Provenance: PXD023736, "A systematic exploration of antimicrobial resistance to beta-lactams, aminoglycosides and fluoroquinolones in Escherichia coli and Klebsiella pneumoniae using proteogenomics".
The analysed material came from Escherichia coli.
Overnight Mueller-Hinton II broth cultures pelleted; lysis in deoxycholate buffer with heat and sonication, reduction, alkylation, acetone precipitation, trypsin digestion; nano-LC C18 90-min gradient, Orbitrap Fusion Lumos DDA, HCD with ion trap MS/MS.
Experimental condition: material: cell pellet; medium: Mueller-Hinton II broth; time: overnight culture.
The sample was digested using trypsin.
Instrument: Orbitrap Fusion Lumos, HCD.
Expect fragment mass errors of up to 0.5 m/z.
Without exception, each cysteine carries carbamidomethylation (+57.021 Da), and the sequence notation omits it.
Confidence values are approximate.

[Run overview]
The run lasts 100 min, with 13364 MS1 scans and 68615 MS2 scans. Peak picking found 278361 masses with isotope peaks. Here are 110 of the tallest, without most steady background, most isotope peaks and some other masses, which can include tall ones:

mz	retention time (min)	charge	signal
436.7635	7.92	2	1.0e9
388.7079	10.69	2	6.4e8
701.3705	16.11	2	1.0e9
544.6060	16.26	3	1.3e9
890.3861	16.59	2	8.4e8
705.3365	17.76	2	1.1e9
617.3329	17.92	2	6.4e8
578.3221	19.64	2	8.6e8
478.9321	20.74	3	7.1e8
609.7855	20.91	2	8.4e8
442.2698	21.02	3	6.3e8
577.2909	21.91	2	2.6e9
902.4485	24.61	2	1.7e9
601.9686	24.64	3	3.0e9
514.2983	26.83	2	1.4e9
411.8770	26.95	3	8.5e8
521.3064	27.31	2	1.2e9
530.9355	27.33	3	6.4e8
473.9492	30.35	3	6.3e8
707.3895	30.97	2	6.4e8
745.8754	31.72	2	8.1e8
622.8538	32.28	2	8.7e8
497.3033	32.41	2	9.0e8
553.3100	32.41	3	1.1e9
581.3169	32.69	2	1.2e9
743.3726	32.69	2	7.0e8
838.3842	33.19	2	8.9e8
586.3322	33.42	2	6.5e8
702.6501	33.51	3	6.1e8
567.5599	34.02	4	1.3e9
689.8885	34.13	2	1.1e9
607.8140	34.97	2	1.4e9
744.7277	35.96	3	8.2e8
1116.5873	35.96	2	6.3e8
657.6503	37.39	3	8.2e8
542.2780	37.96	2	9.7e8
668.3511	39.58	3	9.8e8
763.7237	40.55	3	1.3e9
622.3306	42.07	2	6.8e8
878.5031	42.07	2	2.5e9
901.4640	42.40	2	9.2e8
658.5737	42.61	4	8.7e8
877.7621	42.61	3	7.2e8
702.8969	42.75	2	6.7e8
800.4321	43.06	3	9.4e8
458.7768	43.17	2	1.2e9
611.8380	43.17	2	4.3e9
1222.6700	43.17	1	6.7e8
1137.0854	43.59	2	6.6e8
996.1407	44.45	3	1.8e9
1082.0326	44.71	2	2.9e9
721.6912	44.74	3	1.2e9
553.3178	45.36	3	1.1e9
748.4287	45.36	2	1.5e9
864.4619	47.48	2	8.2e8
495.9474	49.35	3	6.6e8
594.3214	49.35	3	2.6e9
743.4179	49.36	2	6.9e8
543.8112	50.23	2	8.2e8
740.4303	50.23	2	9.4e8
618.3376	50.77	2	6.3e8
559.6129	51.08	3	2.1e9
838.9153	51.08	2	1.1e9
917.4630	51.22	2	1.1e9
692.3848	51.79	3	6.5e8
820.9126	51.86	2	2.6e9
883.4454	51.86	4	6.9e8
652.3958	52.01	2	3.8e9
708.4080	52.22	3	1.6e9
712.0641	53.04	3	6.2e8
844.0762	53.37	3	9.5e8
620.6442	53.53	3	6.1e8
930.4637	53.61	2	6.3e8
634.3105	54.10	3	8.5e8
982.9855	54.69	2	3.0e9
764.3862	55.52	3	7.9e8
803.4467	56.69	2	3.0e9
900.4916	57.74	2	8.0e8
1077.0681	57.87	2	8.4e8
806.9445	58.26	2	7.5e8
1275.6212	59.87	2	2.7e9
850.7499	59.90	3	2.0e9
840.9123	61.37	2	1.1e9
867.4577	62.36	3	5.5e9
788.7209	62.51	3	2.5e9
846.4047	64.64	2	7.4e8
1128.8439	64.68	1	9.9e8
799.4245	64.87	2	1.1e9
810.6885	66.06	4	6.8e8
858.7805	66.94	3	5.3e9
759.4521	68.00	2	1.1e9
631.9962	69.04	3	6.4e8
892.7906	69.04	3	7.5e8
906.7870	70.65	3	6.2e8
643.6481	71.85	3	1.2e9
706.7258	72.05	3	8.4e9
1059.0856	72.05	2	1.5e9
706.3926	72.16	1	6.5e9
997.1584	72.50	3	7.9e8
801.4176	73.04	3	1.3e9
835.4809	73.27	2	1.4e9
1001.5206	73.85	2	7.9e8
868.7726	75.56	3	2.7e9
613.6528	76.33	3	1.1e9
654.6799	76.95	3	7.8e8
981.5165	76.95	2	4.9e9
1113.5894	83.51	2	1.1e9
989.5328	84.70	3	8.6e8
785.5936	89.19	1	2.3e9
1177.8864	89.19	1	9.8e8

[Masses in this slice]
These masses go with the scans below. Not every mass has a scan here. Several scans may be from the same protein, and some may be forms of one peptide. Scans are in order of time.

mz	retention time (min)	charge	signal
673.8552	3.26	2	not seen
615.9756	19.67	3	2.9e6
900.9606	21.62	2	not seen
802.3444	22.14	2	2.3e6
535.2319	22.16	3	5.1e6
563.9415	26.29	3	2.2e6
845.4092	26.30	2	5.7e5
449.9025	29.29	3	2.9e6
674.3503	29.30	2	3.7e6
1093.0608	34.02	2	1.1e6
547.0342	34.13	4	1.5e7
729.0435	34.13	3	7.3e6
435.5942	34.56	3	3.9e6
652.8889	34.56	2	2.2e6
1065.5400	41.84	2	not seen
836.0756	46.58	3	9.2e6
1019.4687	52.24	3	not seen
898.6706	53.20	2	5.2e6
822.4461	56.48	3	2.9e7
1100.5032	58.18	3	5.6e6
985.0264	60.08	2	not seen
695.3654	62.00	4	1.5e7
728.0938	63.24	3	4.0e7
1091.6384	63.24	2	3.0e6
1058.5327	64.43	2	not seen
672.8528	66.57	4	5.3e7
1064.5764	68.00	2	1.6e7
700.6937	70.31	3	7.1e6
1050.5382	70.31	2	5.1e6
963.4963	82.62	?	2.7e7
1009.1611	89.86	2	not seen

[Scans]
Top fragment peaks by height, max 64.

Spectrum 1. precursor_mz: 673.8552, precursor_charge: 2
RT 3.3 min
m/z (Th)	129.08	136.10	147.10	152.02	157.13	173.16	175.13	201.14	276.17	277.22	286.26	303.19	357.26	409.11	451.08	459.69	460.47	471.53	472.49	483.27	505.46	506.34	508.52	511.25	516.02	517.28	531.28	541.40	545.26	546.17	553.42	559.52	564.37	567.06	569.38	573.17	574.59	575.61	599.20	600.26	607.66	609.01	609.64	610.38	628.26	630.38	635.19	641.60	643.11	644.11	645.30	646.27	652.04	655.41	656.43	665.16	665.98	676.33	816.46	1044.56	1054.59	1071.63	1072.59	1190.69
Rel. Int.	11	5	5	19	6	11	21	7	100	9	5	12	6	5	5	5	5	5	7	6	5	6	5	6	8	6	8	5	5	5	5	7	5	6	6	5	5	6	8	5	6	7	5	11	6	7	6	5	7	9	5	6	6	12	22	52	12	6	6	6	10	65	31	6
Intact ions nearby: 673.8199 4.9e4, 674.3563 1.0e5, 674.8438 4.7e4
Identified fragments: 175.13 y1, 276.17 y2, 1190.69 y11, 357.26 b3, 1071.63 b10, 157.13 y1-H2O, 655.41 b6-NH3, 1054.59 b10-NH3, 129.08 a1, 665.16 p-H2O^2+, 1072.59 b10 isotope
Candidates:
1. RAETVDGKVDTR, 90%

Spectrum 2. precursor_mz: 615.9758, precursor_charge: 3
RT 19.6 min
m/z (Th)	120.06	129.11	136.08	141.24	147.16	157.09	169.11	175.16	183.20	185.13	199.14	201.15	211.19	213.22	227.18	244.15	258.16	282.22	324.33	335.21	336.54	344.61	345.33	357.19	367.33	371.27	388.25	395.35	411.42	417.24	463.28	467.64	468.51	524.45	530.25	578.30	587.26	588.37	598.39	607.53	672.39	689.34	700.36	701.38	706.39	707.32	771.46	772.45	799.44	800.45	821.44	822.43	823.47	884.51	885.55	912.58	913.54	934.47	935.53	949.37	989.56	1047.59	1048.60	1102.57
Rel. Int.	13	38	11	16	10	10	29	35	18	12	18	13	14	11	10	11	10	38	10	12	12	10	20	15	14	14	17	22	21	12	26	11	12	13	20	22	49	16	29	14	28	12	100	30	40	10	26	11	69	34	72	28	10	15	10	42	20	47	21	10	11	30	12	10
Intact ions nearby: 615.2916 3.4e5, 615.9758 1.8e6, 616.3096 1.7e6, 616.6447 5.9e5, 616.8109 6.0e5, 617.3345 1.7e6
Identified fragments: 175.16 y1, 335.21 y2, 463.28 y3, 578.30 y4, 706.39 y5, 821.44 y6, 411.42 y6^2+, 934.47 y7, 467.64 y7^2+, 1047.59 y8, 524.45 y8^2+, 530.25 b4, 587.26 b5, 700.36 b6, 799.44 b7, 912.58 b8, 689.34 y5-NH3, 129.11 a1, 258.16 a2, 672.39 a6, 588.37 b5 isotope, 701.38 b6 isotope, 707.32 y5 isotope, 800.45 b7 isotope, 822.43 y6 isotope, 913.54 b8 isotope, 935.53 y7 isotope, 1048.60 y8 isotope
Candidates:
1. REEDGIVLIDQDKCR, 99%

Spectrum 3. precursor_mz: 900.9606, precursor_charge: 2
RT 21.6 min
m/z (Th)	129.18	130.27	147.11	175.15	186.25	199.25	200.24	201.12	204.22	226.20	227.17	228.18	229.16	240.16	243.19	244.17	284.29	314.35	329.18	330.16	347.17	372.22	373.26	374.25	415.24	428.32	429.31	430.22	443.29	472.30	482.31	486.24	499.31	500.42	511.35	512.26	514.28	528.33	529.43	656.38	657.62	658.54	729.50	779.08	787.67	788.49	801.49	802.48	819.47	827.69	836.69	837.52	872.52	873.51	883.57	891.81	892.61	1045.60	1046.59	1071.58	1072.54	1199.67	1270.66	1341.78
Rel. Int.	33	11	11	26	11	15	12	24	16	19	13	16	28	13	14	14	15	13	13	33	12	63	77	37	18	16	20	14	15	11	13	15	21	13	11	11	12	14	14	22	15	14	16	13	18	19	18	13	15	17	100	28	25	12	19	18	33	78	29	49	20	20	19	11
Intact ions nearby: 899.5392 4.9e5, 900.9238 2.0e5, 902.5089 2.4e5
Identified fragments: 175.15 y1, 373.26 y3, 472.30 y4, 656.38 y6, 819.47 y7, 1045.60 y9, 229.16 b2, 443.29 b4, 514.28 b5, 801.49 y7-H2O, 1270.66 y11-NH3, 201.12 a2, 415.24 a4, 486.24 a5, 1046.59 y9 isotope
Candidates:
1. VEVDANKPEYPSVTPR, 99%

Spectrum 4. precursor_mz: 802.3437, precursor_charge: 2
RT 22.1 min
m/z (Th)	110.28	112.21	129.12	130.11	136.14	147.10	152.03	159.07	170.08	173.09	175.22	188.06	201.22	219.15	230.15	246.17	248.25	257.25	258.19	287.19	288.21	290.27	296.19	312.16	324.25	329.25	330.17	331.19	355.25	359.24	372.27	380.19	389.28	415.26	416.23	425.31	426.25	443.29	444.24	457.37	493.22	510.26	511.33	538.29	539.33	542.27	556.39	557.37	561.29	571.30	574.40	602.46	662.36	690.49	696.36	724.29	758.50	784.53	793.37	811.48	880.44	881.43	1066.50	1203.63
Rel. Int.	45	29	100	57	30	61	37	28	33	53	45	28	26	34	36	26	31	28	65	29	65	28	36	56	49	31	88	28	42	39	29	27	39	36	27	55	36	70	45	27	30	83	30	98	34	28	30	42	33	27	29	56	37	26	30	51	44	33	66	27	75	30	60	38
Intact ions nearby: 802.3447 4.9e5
Identified fragments: 147.10 y1, 389.28 y3, 561.29 y5, 662.36 y6, 880.44 y8, 1066.50 y9, 1203.63 y10, 602.46 y10^2+, 173.09 b2, 288.21 b3, 538.29 b5, 724.29 b6, 811.48 b7, 129.12 y1-H2O, 257.25 y2-H2O, 372.27 y3-NH3, 696.36 a6, 110.28 imm H, 159.07 imm W, 539.33 b5 isotope, 881.43 y8 isotope
Candidates:
1. GDDIHWSMTGDNQK, 99%

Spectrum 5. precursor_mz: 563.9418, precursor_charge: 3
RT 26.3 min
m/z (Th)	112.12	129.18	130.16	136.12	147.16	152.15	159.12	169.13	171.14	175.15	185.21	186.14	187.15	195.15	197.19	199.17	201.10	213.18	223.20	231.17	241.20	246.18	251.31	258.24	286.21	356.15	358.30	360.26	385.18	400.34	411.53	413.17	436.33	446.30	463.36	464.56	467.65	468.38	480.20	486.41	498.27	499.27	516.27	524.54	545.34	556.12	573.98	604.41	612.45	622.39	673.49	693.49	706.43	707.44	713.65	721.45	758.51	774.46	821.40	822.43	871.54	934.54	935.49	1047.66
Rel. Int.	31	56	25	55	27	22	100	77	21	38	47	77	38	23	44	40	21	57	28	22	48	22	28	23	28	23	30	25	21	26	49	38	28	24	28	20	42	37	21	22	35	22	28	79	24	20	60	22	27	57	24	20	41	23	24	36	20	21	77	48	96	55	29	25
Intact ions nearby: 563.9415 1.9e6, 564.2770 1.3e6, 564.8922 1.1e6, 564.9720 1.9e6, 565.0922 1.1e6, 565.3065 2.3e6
Against scan 2, the neutral mass is about 156.10 Da lighter. Shared peaks include that scan's y3, y5, y6, y6^2+, y7, y7^2+, y8 and y8^2+.
Identified fragments: 175.15 y1, 463.36 y3, 706.43 y5, 821.40 y6, 411.53 y6^2+, 934.54 y7, 467.65 y7^2+, 1047.66 y8, 524.54 y8^2+, 573.98 y9^2+, 758.51 b13^2+, 446.30 y3-NH3, 356.15 b3-H2O, 413.17 b4-H2O, 231.17 a2, 707.44 y5 isotope, 822.43 y6 isotope, 935.49 y7 isotope
Candidates:
1. EEDGIVLIDQDKCR, 99%

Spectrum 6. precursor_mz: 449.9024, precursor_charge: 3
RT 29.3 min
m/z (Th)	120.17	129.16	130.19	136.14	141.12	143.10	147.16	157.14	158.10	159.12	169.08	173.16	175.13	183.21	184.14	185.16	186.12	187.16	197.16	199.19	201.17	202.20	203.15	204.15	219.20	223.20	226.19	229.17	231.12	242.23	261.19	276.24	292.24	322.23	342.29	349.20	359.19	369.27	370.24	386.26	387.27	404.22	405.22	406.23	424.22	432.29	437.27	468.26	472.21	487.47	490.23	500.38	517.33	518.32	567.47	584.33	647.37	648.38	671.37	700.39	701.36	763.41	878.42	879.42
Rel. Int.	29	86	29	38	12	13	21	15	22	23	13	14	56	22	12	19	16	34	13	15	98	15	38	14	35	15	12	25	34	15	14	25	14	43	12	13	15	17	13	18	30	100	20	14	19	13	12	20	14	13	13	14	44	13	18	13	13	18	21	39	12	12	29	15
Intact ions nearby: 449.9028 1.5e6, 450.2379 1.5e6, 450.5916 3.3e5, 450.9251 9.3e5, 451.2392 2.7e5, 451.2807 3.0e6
Identified fragments: 175.13 y1, 276.24 y2, 404.22 y3, 517.33 y4, 648.38 y5, 763.41 y6, 878.42 y7, 229.17 b2, 700.39 b6, 157.14 y1-H2O, 158.10 y1-NH3, 386.26 y3-H2O, 387.27 y3-NH3, 201.17 a2, 405.22 y3 isotope, 518.32 y4 isotope, 701.36 b6 isotope, 879.42 y7 isotope
Candidates:
1. DLLKDDMIQTR, 99%

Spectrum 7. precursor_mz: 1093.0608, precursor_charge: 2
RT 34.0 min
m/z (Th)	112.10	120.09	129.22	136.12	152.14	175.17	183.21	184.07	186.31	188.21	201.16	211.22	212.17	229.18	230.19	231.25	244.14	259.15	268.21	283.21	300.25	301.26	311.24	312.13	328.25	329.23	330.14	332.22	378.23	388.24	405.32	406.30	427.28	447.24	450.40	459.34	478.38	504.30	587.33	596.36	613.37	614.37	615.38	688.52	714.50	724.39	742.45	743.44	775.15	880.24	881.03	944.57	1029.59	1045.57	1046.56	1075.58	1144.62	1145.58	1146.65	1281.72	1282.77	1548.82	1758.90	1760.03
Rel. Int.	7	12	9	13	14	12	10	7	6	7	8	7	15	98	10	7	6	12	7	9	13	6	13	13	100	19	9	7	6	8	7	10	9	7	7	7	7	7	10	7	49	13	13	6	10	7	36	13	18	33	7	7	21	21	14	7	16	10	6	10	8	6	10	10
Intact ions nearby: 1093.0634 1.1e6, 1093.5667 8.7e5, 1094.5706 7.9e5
Identified fragments: 175.17 y1, 459.34 y3, 613.37 y5, 742.45 y6, 944.57 y8, 1045.57 y9, 1144.62 y10, 1281.72 y11, 1548.82 y14, 775.15 y14^2+, 1758.90 y16, 880.24 y16^2+, 229.18 b2, 328.25 b3, 427.28 b4, 596.36 y5-NH3, 724.39 y6-H2O, 211.22 b2-H2O, 212.17 b2-NH3, 311.24 b3-NH3, 201.16 a2, 300.25 a3, 120.09 imm F, 614.37 y5 isotope, 743.44 y6 isotope, 1046.56 y9 isotope, 1145.58 y10 isotope, 1282.77 y11 isotope, 1760.03 y16 isotope
Candidates:
1. NNVVPIGPLHVTSDEPGHFR, 99%

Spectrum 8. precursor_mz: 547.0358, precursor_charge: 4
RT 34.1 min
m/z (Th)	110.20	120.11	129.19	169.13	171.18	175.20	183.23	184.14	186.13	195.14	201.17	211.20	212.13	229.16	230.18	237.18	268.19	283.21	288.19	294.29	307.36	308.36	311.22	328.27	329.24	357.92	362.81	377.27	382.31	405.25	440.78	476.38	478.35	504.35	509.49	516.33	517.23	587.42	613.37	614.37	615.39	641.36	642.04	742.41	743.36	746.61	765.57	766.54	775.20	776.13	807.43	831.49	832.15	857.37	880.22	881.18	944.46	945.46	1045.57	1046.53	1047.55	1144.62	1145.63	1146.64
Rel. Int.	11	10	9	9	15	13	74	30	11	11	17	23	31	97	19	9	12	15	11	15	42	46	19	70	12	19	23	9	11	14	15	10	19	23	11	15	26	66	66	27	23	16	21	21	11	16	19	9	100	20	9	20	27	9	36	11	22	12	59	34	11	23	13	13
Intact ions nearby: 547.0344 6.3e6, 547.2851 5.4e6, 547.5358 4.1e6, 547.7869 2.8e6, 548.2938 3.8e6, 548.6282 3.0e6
Same neutral mass as scan 7, in a different charge state and at about the same time. The peaks in common include that scan's y1, y5, y6, y8, y9, y10, y14^2+ and y16^2+.
Identified fragments: 175.20 y1, 516.33 y4, 613.37 y5, 307.36 y5^2+, 742.41 y6, 857.37 y7, 944.46 y8, 1045.57 y9, 1144.62 y10, 641.36 y11^2+, 746.61 y13^2+, 775.20 y14^2+, 831.49 y15^2+, 880.22 y16^2+, 587.42 y16^3+, 229.16 b2, 328.27 b3, 211.20 b2-H2O, 212.13 b2-NH3, 311.22 b3-NH3, 201.17 a2, 110.20 imm H, 120.11 imm F, 614.37 y5 isotope, 743.36 y6 isotope, 945.46 y8 isotope, 1046.53 y9 isotope, 1145.63 y10 isotope
Candidates:
1. NNVVPIGPLHVTSDEPGHFR, 99%

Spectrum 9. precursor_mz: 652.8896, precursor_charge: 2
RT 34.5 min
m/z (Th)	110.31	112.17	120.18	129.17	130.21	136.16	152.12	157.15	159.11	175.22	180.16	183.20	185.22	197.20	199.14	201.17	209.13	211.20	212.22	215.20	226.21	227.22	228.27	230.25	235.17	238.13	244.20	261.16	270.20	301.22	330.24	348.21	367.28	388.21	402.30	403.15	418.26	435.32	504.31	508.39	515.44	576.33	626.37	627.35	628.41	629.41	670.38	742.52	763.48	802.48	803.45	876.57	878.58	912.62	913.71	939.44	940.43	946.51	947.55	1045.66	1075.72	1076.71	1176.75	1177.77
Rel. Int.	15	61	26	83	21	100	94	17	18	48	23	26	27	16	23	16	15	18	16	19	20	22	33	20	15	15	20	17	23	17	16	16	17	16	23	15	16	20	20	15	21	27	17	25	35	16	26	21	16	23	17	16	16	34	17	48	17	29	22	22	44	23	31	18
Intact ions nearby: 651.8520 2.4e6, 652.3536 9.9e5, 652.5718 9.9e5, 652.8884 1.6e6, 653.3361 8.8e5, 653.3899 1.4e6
Identified fragments: 175.22 y1, 402.30 y4, 515.44 y5, 628.41 y6, 742.52 y7, 912.62 y9, 1075.72 y10, 1176.75 y11, 230.25 b2, 157.15 y1-H2O, 270.20 y2-H2O, 136.16 imm Y, 629.41 y6 isotope, 913.71 y9 isotope, 1076.71 y10 isotope, 1177.77 y11 isotope
Candidates:
1. KTYGLNLIGGIR, 99%

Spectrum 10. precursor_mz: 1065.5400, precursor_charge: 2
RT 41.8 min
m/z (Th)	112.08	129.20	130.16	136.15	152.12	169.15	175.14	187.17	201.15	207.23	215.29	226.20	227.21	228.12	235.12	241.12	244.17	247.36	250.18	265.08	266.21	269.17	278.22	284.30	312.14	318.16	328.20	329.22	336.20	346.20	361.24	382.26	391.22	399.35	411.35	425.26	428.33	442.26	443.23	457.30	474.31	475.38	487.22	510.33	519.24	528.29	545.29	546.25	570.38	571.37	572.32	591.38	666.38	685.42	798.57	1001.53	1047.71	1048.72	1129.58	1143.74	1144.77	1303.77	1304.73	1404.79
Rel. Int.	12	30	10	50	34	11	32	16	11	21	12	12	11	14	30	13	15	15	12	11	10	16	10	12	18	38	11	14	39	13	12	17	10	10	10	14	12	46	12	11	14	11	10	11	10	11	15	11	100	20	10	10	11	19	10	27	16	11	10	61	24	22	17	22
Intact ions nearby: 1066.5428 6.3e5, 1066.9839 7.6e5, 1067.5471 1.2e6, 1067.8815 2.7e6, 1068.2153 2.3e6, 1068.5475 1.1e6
Identified fragments: 175.14 y1, 442.26 y4, 570.38 y5, 685.42 y6, 798.57 y7, 1143.74 y10, 1303.77 y11, 1404.79 y12, 235.12 b2, 336.20 b3, 328.20 y3-NH3, 425.26 y4-NH3, 318.16 b3-H2O, 545.29 b5-H2O, 207.23 a2, 136.15 imm Y, 443.23 y4 isotope, 571.37 y5 isotope, 1144.77 y10 isotope, 1304.73 y11 isotope
Candidates:
1. AYTLNYTCPTFIDKPGIR, 99%

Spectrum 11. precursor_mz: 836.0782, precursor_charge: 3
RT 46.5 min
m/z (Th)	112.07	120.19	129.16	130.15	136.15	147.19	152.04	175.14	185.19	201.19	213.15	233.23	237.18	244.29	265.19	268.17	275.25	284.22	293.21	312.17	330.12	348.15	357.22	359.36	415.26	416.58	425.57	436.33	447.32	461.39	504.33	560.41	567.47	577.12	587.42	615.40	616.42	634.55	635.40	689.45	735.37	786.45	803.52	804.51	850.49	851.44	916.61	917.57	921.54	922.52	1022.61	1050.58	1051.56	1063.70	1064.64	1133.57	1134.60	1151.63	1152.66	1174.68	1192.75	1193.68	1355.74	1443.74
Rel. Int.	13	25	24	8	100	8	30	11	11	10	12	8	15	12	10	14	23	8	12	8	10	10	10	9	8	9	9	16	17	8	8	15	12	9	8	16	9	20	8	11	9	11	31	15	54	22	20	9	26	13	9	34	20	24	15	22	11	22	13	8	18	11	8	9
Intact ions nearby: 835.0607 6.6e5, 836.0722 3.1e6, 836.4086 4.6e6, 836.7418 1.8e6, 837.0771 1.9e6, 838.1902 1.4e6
Identified fragments: 147.19 y1, 275.25 y2, 447.32 y4, 560.41 y5, 689.45 y6, 803.52 y7, 916.61 y8, 1063.70 y9, 1192.75 y10, 1355.74 y11, 112.07 b1, 268.17 b2, 436.33 b4, 634.55 b6, 735.37 b7, 850.49 b8, 921.54 b9, 461.39 b9^2+, 1050.58 b10, 1151.63 b11, 1443.74 b13, 129.16 y1-H2O, 786.45 y7-NH3, 1174.68 y10-H2O, 1133.57 b11-H2O, 567.47 b11-H2O^2+, 1022.61 a10, 120.19 imm F, 136.15 imm Y, 635.40 b6 isotope, 804.51 y7 isotope, 851.44 b8 isotope, 917.57 y8 isotope, 922.52 b9 isotope, 1051.56 b10 isotope, 1064.64 y9 isotope, 1134.60 b11-H2O isotope, 1152.66 b11 isotope, 1193.68 y10 isotope
Candidates:
1. (pyro)-QRPAPTTDAETYEFINELGDKK, 99%

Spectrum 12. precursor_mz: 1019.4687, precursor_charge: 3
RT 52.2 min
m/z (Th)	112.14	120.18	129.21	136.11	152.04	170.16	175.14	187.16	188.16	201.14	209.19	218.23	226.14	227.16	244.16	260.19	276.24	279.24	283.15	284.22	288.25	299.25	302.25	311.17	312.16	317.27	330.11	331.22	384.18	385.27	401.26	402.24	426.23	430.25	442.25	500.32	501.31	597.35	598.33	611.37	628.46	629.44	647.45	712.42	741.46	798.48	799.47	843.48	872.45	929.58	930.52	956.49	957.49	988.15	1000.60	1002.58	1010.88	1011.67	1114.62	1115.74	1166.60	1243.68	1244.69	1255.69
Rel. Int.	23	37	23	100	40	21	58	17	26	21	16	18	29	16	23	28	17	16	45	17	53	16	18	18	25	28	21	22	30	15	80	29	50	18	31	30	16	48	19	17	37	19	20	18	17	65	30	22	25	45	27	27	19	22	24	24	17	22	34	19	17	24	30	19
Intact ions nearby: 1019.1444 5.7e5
Identified fragments: 175.14 y1, 401.26 y3, 201.14 y3^2+, 500.32 y4, 628.46 y5, 741.46 y6, 798.48 y7, 929.58 y8, 1000.60 y9, 1244.69 y11, 260.19 b2, 317.27 b3, 430.25 b4, 647.45 b6, 1002.58 b9, 611.37 y5-NH3, 299.25 b3-H2O, 1243.68 b12-H2O, 120.18 imm F, 136.11 imm Y, 402.24 y3 isotope, 629.44 y5 isotope, 799.47 y7 isotope, 930.52 y8 isotope
Candidates:
1. VCGICGFAHSTAYTTSVEN(deam)AMGIQVPER, 40%
2. other, 60%

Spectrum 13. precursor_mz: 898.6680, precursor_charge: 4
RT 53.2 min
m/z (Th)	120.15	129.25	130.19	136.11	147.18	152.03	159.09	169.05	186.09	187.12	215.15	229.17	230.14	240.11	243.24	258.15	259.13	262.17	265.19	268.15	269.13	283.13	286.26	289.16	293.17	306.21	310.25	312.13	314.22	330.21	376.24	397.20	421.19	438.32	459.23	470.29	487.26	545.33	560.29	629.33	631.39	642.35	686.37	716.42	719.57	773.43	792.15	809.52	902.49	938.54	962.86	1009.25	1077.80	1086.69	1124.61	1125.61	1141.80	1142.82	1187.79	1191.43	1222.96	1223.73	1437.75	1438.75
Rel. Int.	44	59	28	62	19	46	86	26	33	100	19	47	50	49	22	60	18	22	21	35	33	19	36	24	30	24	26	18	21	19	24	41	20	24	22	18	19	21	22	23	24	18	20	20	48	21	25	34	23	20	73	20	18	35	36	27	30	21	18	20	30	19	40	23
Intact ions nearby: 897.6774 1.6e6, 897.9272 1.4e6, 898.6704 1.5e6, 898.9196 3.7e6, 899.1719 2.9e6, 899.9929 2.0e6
Identified fragments: 147.18 y1, 310.25 y2, 438.32 y3, 809.52 y6, 938.54 y7, 1124.61 y8, 1437.75 y11, 719.57 y11^2+, 962.86 y16^2+, 642.35 y16^3+, 1141.80 y19^2+, 1191.43 y20^2+, 187.12 b2, 286.26 b3, 1077.80 b19^2+, 129.25 y1-H2O, 293.17 y2-NH3, 169.05 b2-H2O, 397.20 b4-H2O, 560.29 b5-H2O, 631.39 b6-H2O, 902.49 b16-H2O^2+, 258.15 a3, 120.15 imm F, 136.11 imm Y, 159.09 imm W, 1125.61 y8 isotope
Candidates:
1. EGVEYAWFNNVETKPGQGFPTDWENQEKYK isolated at M+1, 50%
2. EGVEYAWFNNVETKPGQ(deam)GFPTDWENQEKYK, 15%
3. EGVEYAWFN(deam)NVETKPGQGFPTDWENQEKYK, 5%
4. EGVEYAWFNN(deam)VETKPGQGFPTDWENQEKYK, 5%
5. other, 25%

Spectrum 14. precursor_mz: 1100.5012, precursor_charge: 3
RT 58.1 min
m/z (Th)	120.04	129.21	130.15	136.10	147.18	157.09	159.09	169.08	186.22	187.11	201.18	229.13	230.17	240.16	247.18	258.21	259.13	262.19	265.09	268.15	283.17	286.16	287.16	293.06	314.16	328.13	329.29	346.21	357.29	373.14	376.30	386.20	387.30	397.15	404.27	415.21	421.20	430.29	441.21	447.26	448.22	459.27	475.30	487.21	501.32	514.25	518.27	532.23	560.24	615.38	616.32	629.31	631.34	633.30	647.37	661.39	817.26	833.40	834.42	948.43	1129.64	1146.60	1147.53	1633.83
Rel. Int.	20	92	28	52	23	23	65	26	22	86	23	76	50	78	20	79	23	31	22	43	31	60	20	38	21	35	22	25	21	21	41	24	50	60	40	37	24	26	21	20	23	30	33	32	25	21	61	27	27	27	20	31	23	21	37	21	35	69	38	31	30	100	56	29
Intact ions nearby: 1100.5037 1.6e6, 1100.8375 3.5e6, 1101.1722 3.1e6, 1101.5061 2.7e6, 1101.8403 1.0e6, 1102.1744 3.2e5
Identified fragments: 147.18 y1, 404.27 y3, 518.27 y4, 647.37 y5, 833.40 y6, 948.43 y7, 1146.60 y9, 817.26 y14^2+, 187.11 b2, 286.16 b3, 415.21 b4, 129.21 y1-H2O, 386.20 y3-H2O, 501.32 y4-NH3, 169.08 b2-H2O, 268.15 b3-H2O, 560.24 b5-H2O, 631.34 b6-H2O, 258.21 a3, 120.04 imm F, 136.10 imm Y, 159.09 imm W, 1147.53 y9 isotope
Candidates:
1. EGVEYAWFNNVETKPGQGFPTDWENQEK, 90%

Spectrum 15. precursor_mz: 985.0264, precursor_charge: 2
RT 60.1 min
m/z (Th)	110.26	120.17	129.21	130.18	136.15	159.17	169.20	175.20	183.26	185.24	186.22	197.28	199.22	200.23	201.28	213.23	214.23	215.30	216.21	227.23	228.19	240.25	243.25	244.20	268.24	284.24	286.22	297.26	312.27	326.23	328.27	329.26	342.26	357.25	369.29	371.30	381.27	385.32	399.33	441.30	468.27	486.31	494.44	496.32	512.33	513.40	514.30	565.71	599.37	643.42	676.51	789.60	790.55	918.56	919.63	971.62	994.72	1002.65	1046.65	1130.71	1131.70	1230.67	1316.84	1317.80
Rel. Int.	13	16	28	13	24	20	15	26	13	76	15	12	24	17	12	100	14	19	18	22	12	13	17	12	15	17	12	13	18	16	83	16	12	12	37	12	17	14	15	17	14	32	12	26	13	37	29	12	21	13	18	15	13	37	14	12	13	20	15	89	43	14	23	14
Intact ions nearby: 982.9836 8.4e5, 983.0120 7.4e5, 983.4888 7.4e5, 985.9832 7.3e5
Identified fragments: 513.40 y4, 676.51 y5, 789.60 y6, 918.56 y7, 1130.71 y9, 1316.84 y10, 213.23 b2, 326.23 b3, 129.21 y1-H2O, 286.22 y2-NH3, 399.33 y3-NH3, 185.24 a2, 136.15 imm Y, 159.17 imm W, 919.63 y7 isotope, 1131.70 y9 isotope, 1317.80 y10 isotope
Candidates:
1. LVLPDDWPDELYPLRK, 99%

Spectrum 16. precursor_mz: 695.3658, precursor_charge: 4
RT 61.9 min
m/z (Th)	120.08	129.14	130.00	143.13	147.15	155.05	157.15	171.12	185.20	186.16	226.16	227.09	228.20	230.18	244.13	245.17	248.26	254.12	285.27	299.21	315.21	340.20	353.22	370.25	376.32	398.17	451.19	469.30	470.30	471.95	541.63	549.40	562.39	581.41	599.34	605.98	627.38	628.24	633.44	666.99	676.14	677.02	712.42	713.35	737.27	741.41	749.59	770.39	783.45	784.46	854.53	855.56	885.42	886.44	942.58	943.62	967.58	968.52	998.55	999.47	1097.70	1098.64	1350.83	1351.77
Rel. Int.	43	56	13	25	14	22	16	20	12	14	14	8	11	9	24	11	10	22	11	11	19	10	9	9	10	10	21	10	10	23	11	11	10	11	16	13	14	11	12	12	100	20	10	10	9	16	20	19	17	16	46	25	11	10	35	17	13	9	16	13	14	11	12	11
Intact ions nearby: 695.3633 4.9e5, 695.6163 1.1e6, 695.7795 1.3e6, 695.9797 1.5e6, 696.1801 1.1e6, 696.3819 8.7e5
Identified fragments: 147.15 y1, 248.26 y2, 376.32 y3, 562.39 y4, 633.44 y5, 770.39 y6, 885.42 y7, 998.55 y8, 1097.70 y9, 549.40 y9^2+, 627.38 y11^2+, 1350.83 y12, 676.14 y12^2+, 451.19 y12^3+, 749.59 y13^2+, 171.12 b2, 299.21 b3, 599.34 b5, 712.42 b6, 783.45 b7, 854.53 b8, 967.58 b9, 605.98 b11^2+, 129.14 y1-H2O, 230.18 y2-H2O, 666.99 y12-H2O^2+, 581.41 b5-H2O, 143.13 a2, 120.08 imm F, 855.56 b8 isotope, 968.52 b9 isotope, 999.47 y8 isotope, 1098.64 y9 isotope, 1351.77 y12 isotope
Candidates:
1. LGQHYLAALNEAFPGVVLDHAWQTK, 99%

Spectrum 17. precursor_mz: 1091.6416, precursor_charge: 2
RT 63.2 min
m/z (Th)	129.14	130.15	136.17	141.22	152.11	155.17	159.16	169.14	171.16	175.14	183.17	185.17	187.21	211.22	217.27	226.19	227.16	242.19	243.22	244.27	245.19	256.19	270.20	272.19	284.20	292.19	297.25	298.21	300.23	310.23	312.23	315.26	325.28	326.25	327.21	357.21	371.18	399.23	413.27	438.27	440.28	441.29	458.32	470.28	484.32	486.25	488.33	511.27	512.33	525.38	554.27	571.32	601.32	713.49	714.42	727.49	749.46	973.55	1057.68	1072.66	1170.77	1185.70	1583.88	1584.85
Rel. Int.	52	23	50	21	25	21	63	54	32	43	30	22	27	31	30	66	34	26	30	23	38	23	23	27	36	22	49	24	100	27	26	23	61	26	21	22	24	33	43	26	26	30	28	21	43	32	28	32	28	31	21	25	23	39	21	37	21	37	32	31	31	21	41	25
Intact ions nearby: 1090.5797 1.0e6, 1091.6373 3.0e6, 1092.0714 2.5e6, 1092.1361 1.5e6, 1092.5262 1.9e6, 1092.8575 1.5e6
Identified fragments: 175.14 y1, 484.32 y4, 713.49 y6, 1057.68 y10, 1170.77 y11, 211.22 b2, 310.23 b3, 438.27 b4, 601.32 b5, 270.20 y2-H2O, 292.19 b3-H2O, 183.17 a2, 136.17 imm Y
Candidates:
1. IPVQYLANLLTAGDTKPVLR, 90%

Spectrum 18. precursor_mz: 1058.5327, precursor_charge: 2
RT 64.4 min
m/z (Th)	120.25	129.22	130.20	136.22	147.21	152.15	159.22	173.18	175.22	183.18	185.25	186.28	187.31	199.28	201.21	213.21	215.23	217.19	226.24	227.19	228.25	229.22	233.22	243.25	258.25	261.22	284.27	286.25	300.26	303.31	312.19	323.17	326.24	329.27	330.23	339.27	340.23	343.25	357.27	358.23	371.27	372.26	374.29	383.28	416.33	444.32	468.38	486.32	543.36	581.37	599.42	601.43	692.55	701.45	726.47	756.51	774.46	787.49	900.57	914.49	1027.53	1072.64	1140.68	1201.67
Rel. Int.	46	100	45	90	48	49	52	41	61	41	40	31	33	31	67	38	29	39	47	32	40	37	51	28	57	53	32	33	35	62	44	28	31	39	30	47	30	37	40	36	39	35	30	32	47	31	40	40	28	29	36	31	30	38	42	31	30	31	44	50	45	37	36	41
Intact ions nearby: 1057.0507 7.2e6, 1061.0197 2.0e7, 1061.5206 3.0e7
Identified fragments: 175.22 y1, 303.31 y2, 357.27 b3, 486.32 b4, 599.42 b5, 339.27 b3-H2O, 468.38 b4-H2O, 581.37 b5-H2O, 201.21 a2, 329.27 a3
Candidates:
1. EVQELVDVLLSTPNM(ox)EQR, 90%

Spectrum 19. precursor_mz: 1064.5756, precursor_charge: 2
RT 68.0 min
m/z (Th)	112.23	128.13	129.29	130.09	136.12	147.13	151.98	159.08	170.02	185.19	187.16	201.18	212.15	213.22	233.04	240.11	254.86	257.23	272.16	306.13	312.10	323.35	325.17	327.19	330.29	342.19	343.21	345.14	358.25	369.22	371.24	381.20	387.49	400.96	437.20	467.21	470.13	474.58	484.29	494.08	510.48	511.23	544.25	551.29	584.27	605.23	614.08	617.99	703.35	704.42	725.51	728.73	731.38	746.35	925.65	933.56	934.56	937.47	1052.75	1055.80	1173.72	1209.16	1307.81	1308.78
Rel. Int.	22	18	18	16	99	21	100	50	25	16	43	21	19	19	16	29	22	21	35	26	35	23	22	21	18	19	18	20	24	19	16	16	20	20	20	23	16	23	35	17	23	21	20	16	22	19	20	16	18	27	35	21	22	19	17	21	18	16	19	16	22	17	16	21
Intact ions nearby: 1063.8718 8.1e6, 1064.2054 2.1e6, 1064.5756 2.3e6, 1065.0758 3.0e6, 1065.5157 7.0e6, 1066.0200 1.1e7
Identified fragments: 387.49 y3, 484.29 y4, 725.51 y6, 925.65 y8, 1173.72 y10, 257.23 b2, 358.25 b3, 369.22 y3-H2O, 240.11 b2-NH3, 511.23 b5-NH3, 937.47 b9-H2O, 330.29 a3, 1055.80 p-H2O^2+
Candidates:
1. QQTIGALQDFTAELQPVLR, 90%

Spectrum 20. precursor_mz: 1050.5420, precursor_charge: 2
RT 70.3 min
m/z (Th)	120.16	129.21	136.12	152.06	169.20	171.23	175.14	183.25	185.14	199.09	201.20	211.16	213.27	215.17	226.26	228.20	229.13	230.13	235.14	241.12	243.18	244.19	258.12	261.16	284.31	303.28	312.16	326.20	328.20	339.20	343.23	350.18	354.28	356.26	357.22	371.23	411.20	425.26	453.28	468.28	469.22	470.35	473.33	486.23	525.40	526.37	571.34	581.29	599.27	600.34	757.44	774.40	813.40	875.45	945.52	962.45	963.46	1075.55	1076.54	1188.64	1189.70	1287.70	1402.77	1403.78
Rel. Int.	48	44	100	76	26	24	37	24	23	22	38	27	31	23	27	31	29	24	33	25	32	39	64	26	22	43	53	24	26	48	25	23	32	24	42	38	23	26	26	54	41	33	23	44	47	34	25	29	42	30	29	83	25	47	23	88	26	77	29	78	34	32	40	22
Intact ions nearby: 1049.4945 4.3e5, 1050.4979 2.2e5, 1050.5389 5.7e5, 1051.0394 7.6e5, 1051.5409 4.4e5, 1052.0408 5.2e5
Relative to scan 18, the neutral mass is about 15.98 Da lighter. Recurring here: scan 18's b3, b4, b5, y1 and y2.
Identified fragments: 175.14 y1, 303.28 y2, 774.40 y6, 875.45 y7, 962.45 y8, 1075.55 y9, 1188.64 y10, 1287.70 y11, 1402.77 y12, 229.13 b2, 357.22 b3, 486.23 b4, 599.27 b5, 813.40 b7, 757.44 y6-NH3, 945.52 y8-NH3, 211.16 b2-H2O, 339.20 b3-H2O, 468.28 b4-H2O, 581.29 b5-H2O, 201.20 a2, 571.34 a5, 963.46 y8 isotope, 1076.54 y9 isotope, 1189.70 y10 isotope, 1403.78 y12 isotope
Candidates:
1. EVQELVDVLLSTPNMEQR, 90%

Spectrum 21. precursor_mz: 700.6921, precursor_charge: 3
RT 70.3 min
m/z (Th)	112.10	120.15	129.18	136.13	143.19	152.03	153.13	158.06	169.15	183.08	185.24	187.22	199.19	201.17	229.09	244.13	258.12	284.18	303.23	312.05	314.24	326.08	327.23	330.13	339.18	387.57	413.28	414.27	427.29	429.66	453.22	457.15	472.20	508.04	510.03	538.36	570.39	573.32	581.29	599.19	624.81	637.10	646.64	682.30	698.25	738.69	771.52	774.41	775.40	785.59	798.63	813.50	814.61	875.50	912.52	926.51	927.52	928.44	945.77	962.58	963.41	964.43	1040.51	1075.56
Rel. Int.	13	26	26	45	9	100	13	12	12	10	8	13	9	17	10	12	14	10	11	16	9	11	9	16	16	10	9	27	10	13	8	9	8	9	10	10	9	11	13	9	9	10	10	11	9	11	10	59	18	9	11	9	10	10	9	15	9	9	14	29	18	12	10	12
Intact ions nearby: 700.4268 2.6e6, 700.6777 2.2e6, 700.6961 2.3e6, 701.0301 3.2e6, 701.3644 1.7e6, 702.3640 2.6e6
Same neutral mass as scan 20, in a different charge state and at about the same time. Shared peaks include that scan's b2, b5, b7, y2, y6, y7, y8 and y9.
Identified fragments: 303.23 y2, 152.03 y2^2+, 774.41 y6, 875.50 y7, 962.58 y8, 1075.56 y9, 538.36 y9^2+, 229.09 b2, 599.19 b5, 698.25 b6, 813.50 b7, 912.52 b8, 414.27 y3-H2O, 581.29 b5-H2O, 201.17 a2, 339.18 b3-H2O or y5^2+, 775.40 y6 isotope, 963.41 y8 isotope
Candidates:
1. EVQELVDVLLSTPNMEQR, 99%

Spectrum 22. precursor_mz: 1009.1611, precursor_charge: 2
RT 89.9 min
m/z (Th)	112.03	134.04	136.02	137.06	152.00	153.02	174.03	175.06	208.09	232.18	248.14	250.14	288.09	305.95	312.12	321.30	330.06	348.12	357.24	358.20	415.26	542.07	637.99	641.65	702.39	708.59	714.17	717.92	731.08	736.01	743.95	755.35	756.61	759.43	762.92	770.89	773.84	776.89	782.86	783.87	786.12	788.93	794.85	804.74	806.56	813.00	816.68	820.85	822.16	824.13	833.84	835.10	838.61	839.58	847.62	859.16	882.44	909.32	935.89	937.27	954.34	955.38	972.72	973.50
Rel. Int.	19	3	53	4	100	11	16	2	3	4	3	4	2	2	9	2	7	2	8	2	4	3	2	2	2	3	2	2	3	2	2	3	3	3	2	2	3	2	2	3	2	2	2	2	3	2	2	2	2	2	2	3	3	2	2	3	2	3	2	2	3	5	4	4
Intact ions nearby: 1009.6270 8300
Identified fragments: none
Candidates: unassigned

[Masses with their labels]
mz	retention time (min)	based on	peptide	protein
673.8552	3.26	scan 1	RAETVDGKVDTR	narH
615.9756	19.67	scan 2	REEDGIVLIDQDKCR	narH (or a close relative)
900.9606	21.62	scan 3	VEVDANKPEYPSVTPR	hycE
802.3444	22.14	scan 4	GDDIHWSMTGDNQK	hycE
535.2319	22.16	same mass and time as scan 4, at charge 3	GDDIHWSMTGDNQK	hycE
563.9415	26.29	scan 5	EEDGIVLIDQDKCR	narH (or a close relative)
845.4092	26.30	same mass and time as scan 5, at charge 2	EEDGIVLIDQDKCR	narH (or a close relative)
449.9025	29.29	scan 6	DLLKDDMIQTR	hycE
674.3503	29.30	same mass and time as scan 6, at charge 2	DLLKDDMIQTR	hycE
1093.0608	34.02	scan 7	NNVVPIGPLHVTSDEPGHFR	hycE
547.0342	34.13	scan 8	NNVVPIGPLHVTSDEPGHFR	hycE
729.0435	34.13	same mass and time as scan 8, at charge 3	NNVVPIGPLHVTSDEPGHFR	hycE
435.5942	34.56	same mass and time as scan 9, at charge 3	KTYGLNLIGGIR	hycE
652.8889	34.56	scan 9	KTYGLNLIGGIR	hycE
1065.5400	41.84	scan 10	AYTLNYTCPTFIDKPGIR	mutS
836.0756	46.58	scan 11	(pyro)-QRPAPTTDAETYEFINELGDKK	hycE
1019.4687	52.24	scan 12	VCGICGFAHSTAYTTSVEN(deam)AMGIQVPER (only a guess)	hycE, if the peptide is right
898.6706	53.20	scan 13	EGVEYAWFNNVETKPGQGFPTDWENQEKYK isolated at M+1 (only a guess)	narH, if the peptide is right
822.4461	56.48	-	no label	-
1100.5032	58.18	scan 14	EGVEYAWFNNVETKPGQGFPTDWENQEK	narH
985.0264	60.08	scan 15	LVLPDDWPDELYPLRK	hycE
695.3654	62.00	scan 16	LGQHYLAALNEAFPGVVLDHAWQTK	hycE
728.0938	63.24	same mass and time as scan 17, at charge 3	IPVQYLANLLTAGDTKPVLR	narH
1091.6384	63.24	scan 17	IPVQYLANLLTAGDTKPVLR	narH
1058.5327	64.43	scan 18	EVQELVDVLLSTPNM(ox)EQR	hycE
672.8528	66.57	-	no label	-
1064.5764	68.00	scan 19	QQTIGALQDFTAELQPVLR	mutS
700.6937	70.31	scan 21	EVQELVDVLLSTPNMEQR	hycE
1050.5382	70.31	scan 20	EVQELVDVLLSTPNMEQR	hycE
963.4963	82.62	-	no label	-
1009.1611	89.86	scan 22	no label	-

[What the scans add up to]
- Scans 1, 2, 5, 14 and 17: 5 peptides of Respiratory nitrate reductase 1 beta chain (narH, P11349). These scans cover residues 34-61, 204-218, 385-404 and 417-428 of its 512 residues. 2 of the peptides could also come from a close relative. Scan 13 may belong here too.
- Scans 3, 4, 6, 7, 8, 9, 11, 15, 16, 18, 20 and 21: 9 peptides of Formate hydrogenlyase subunit 5 (hycE, P16431). These scans cover residues 6-30, 92-107, 135-150, 157-198, 323-334, 336-346, 355-372 and 479-492 of its 569 residues. Scan 12 may belong here too.
- Scans 10 and 19: 2 peptides of DNA mismatch repair protein MutS (mutS, Q9S6P8). These scans cover residues 325-343 and 562-579 of its 853 residues.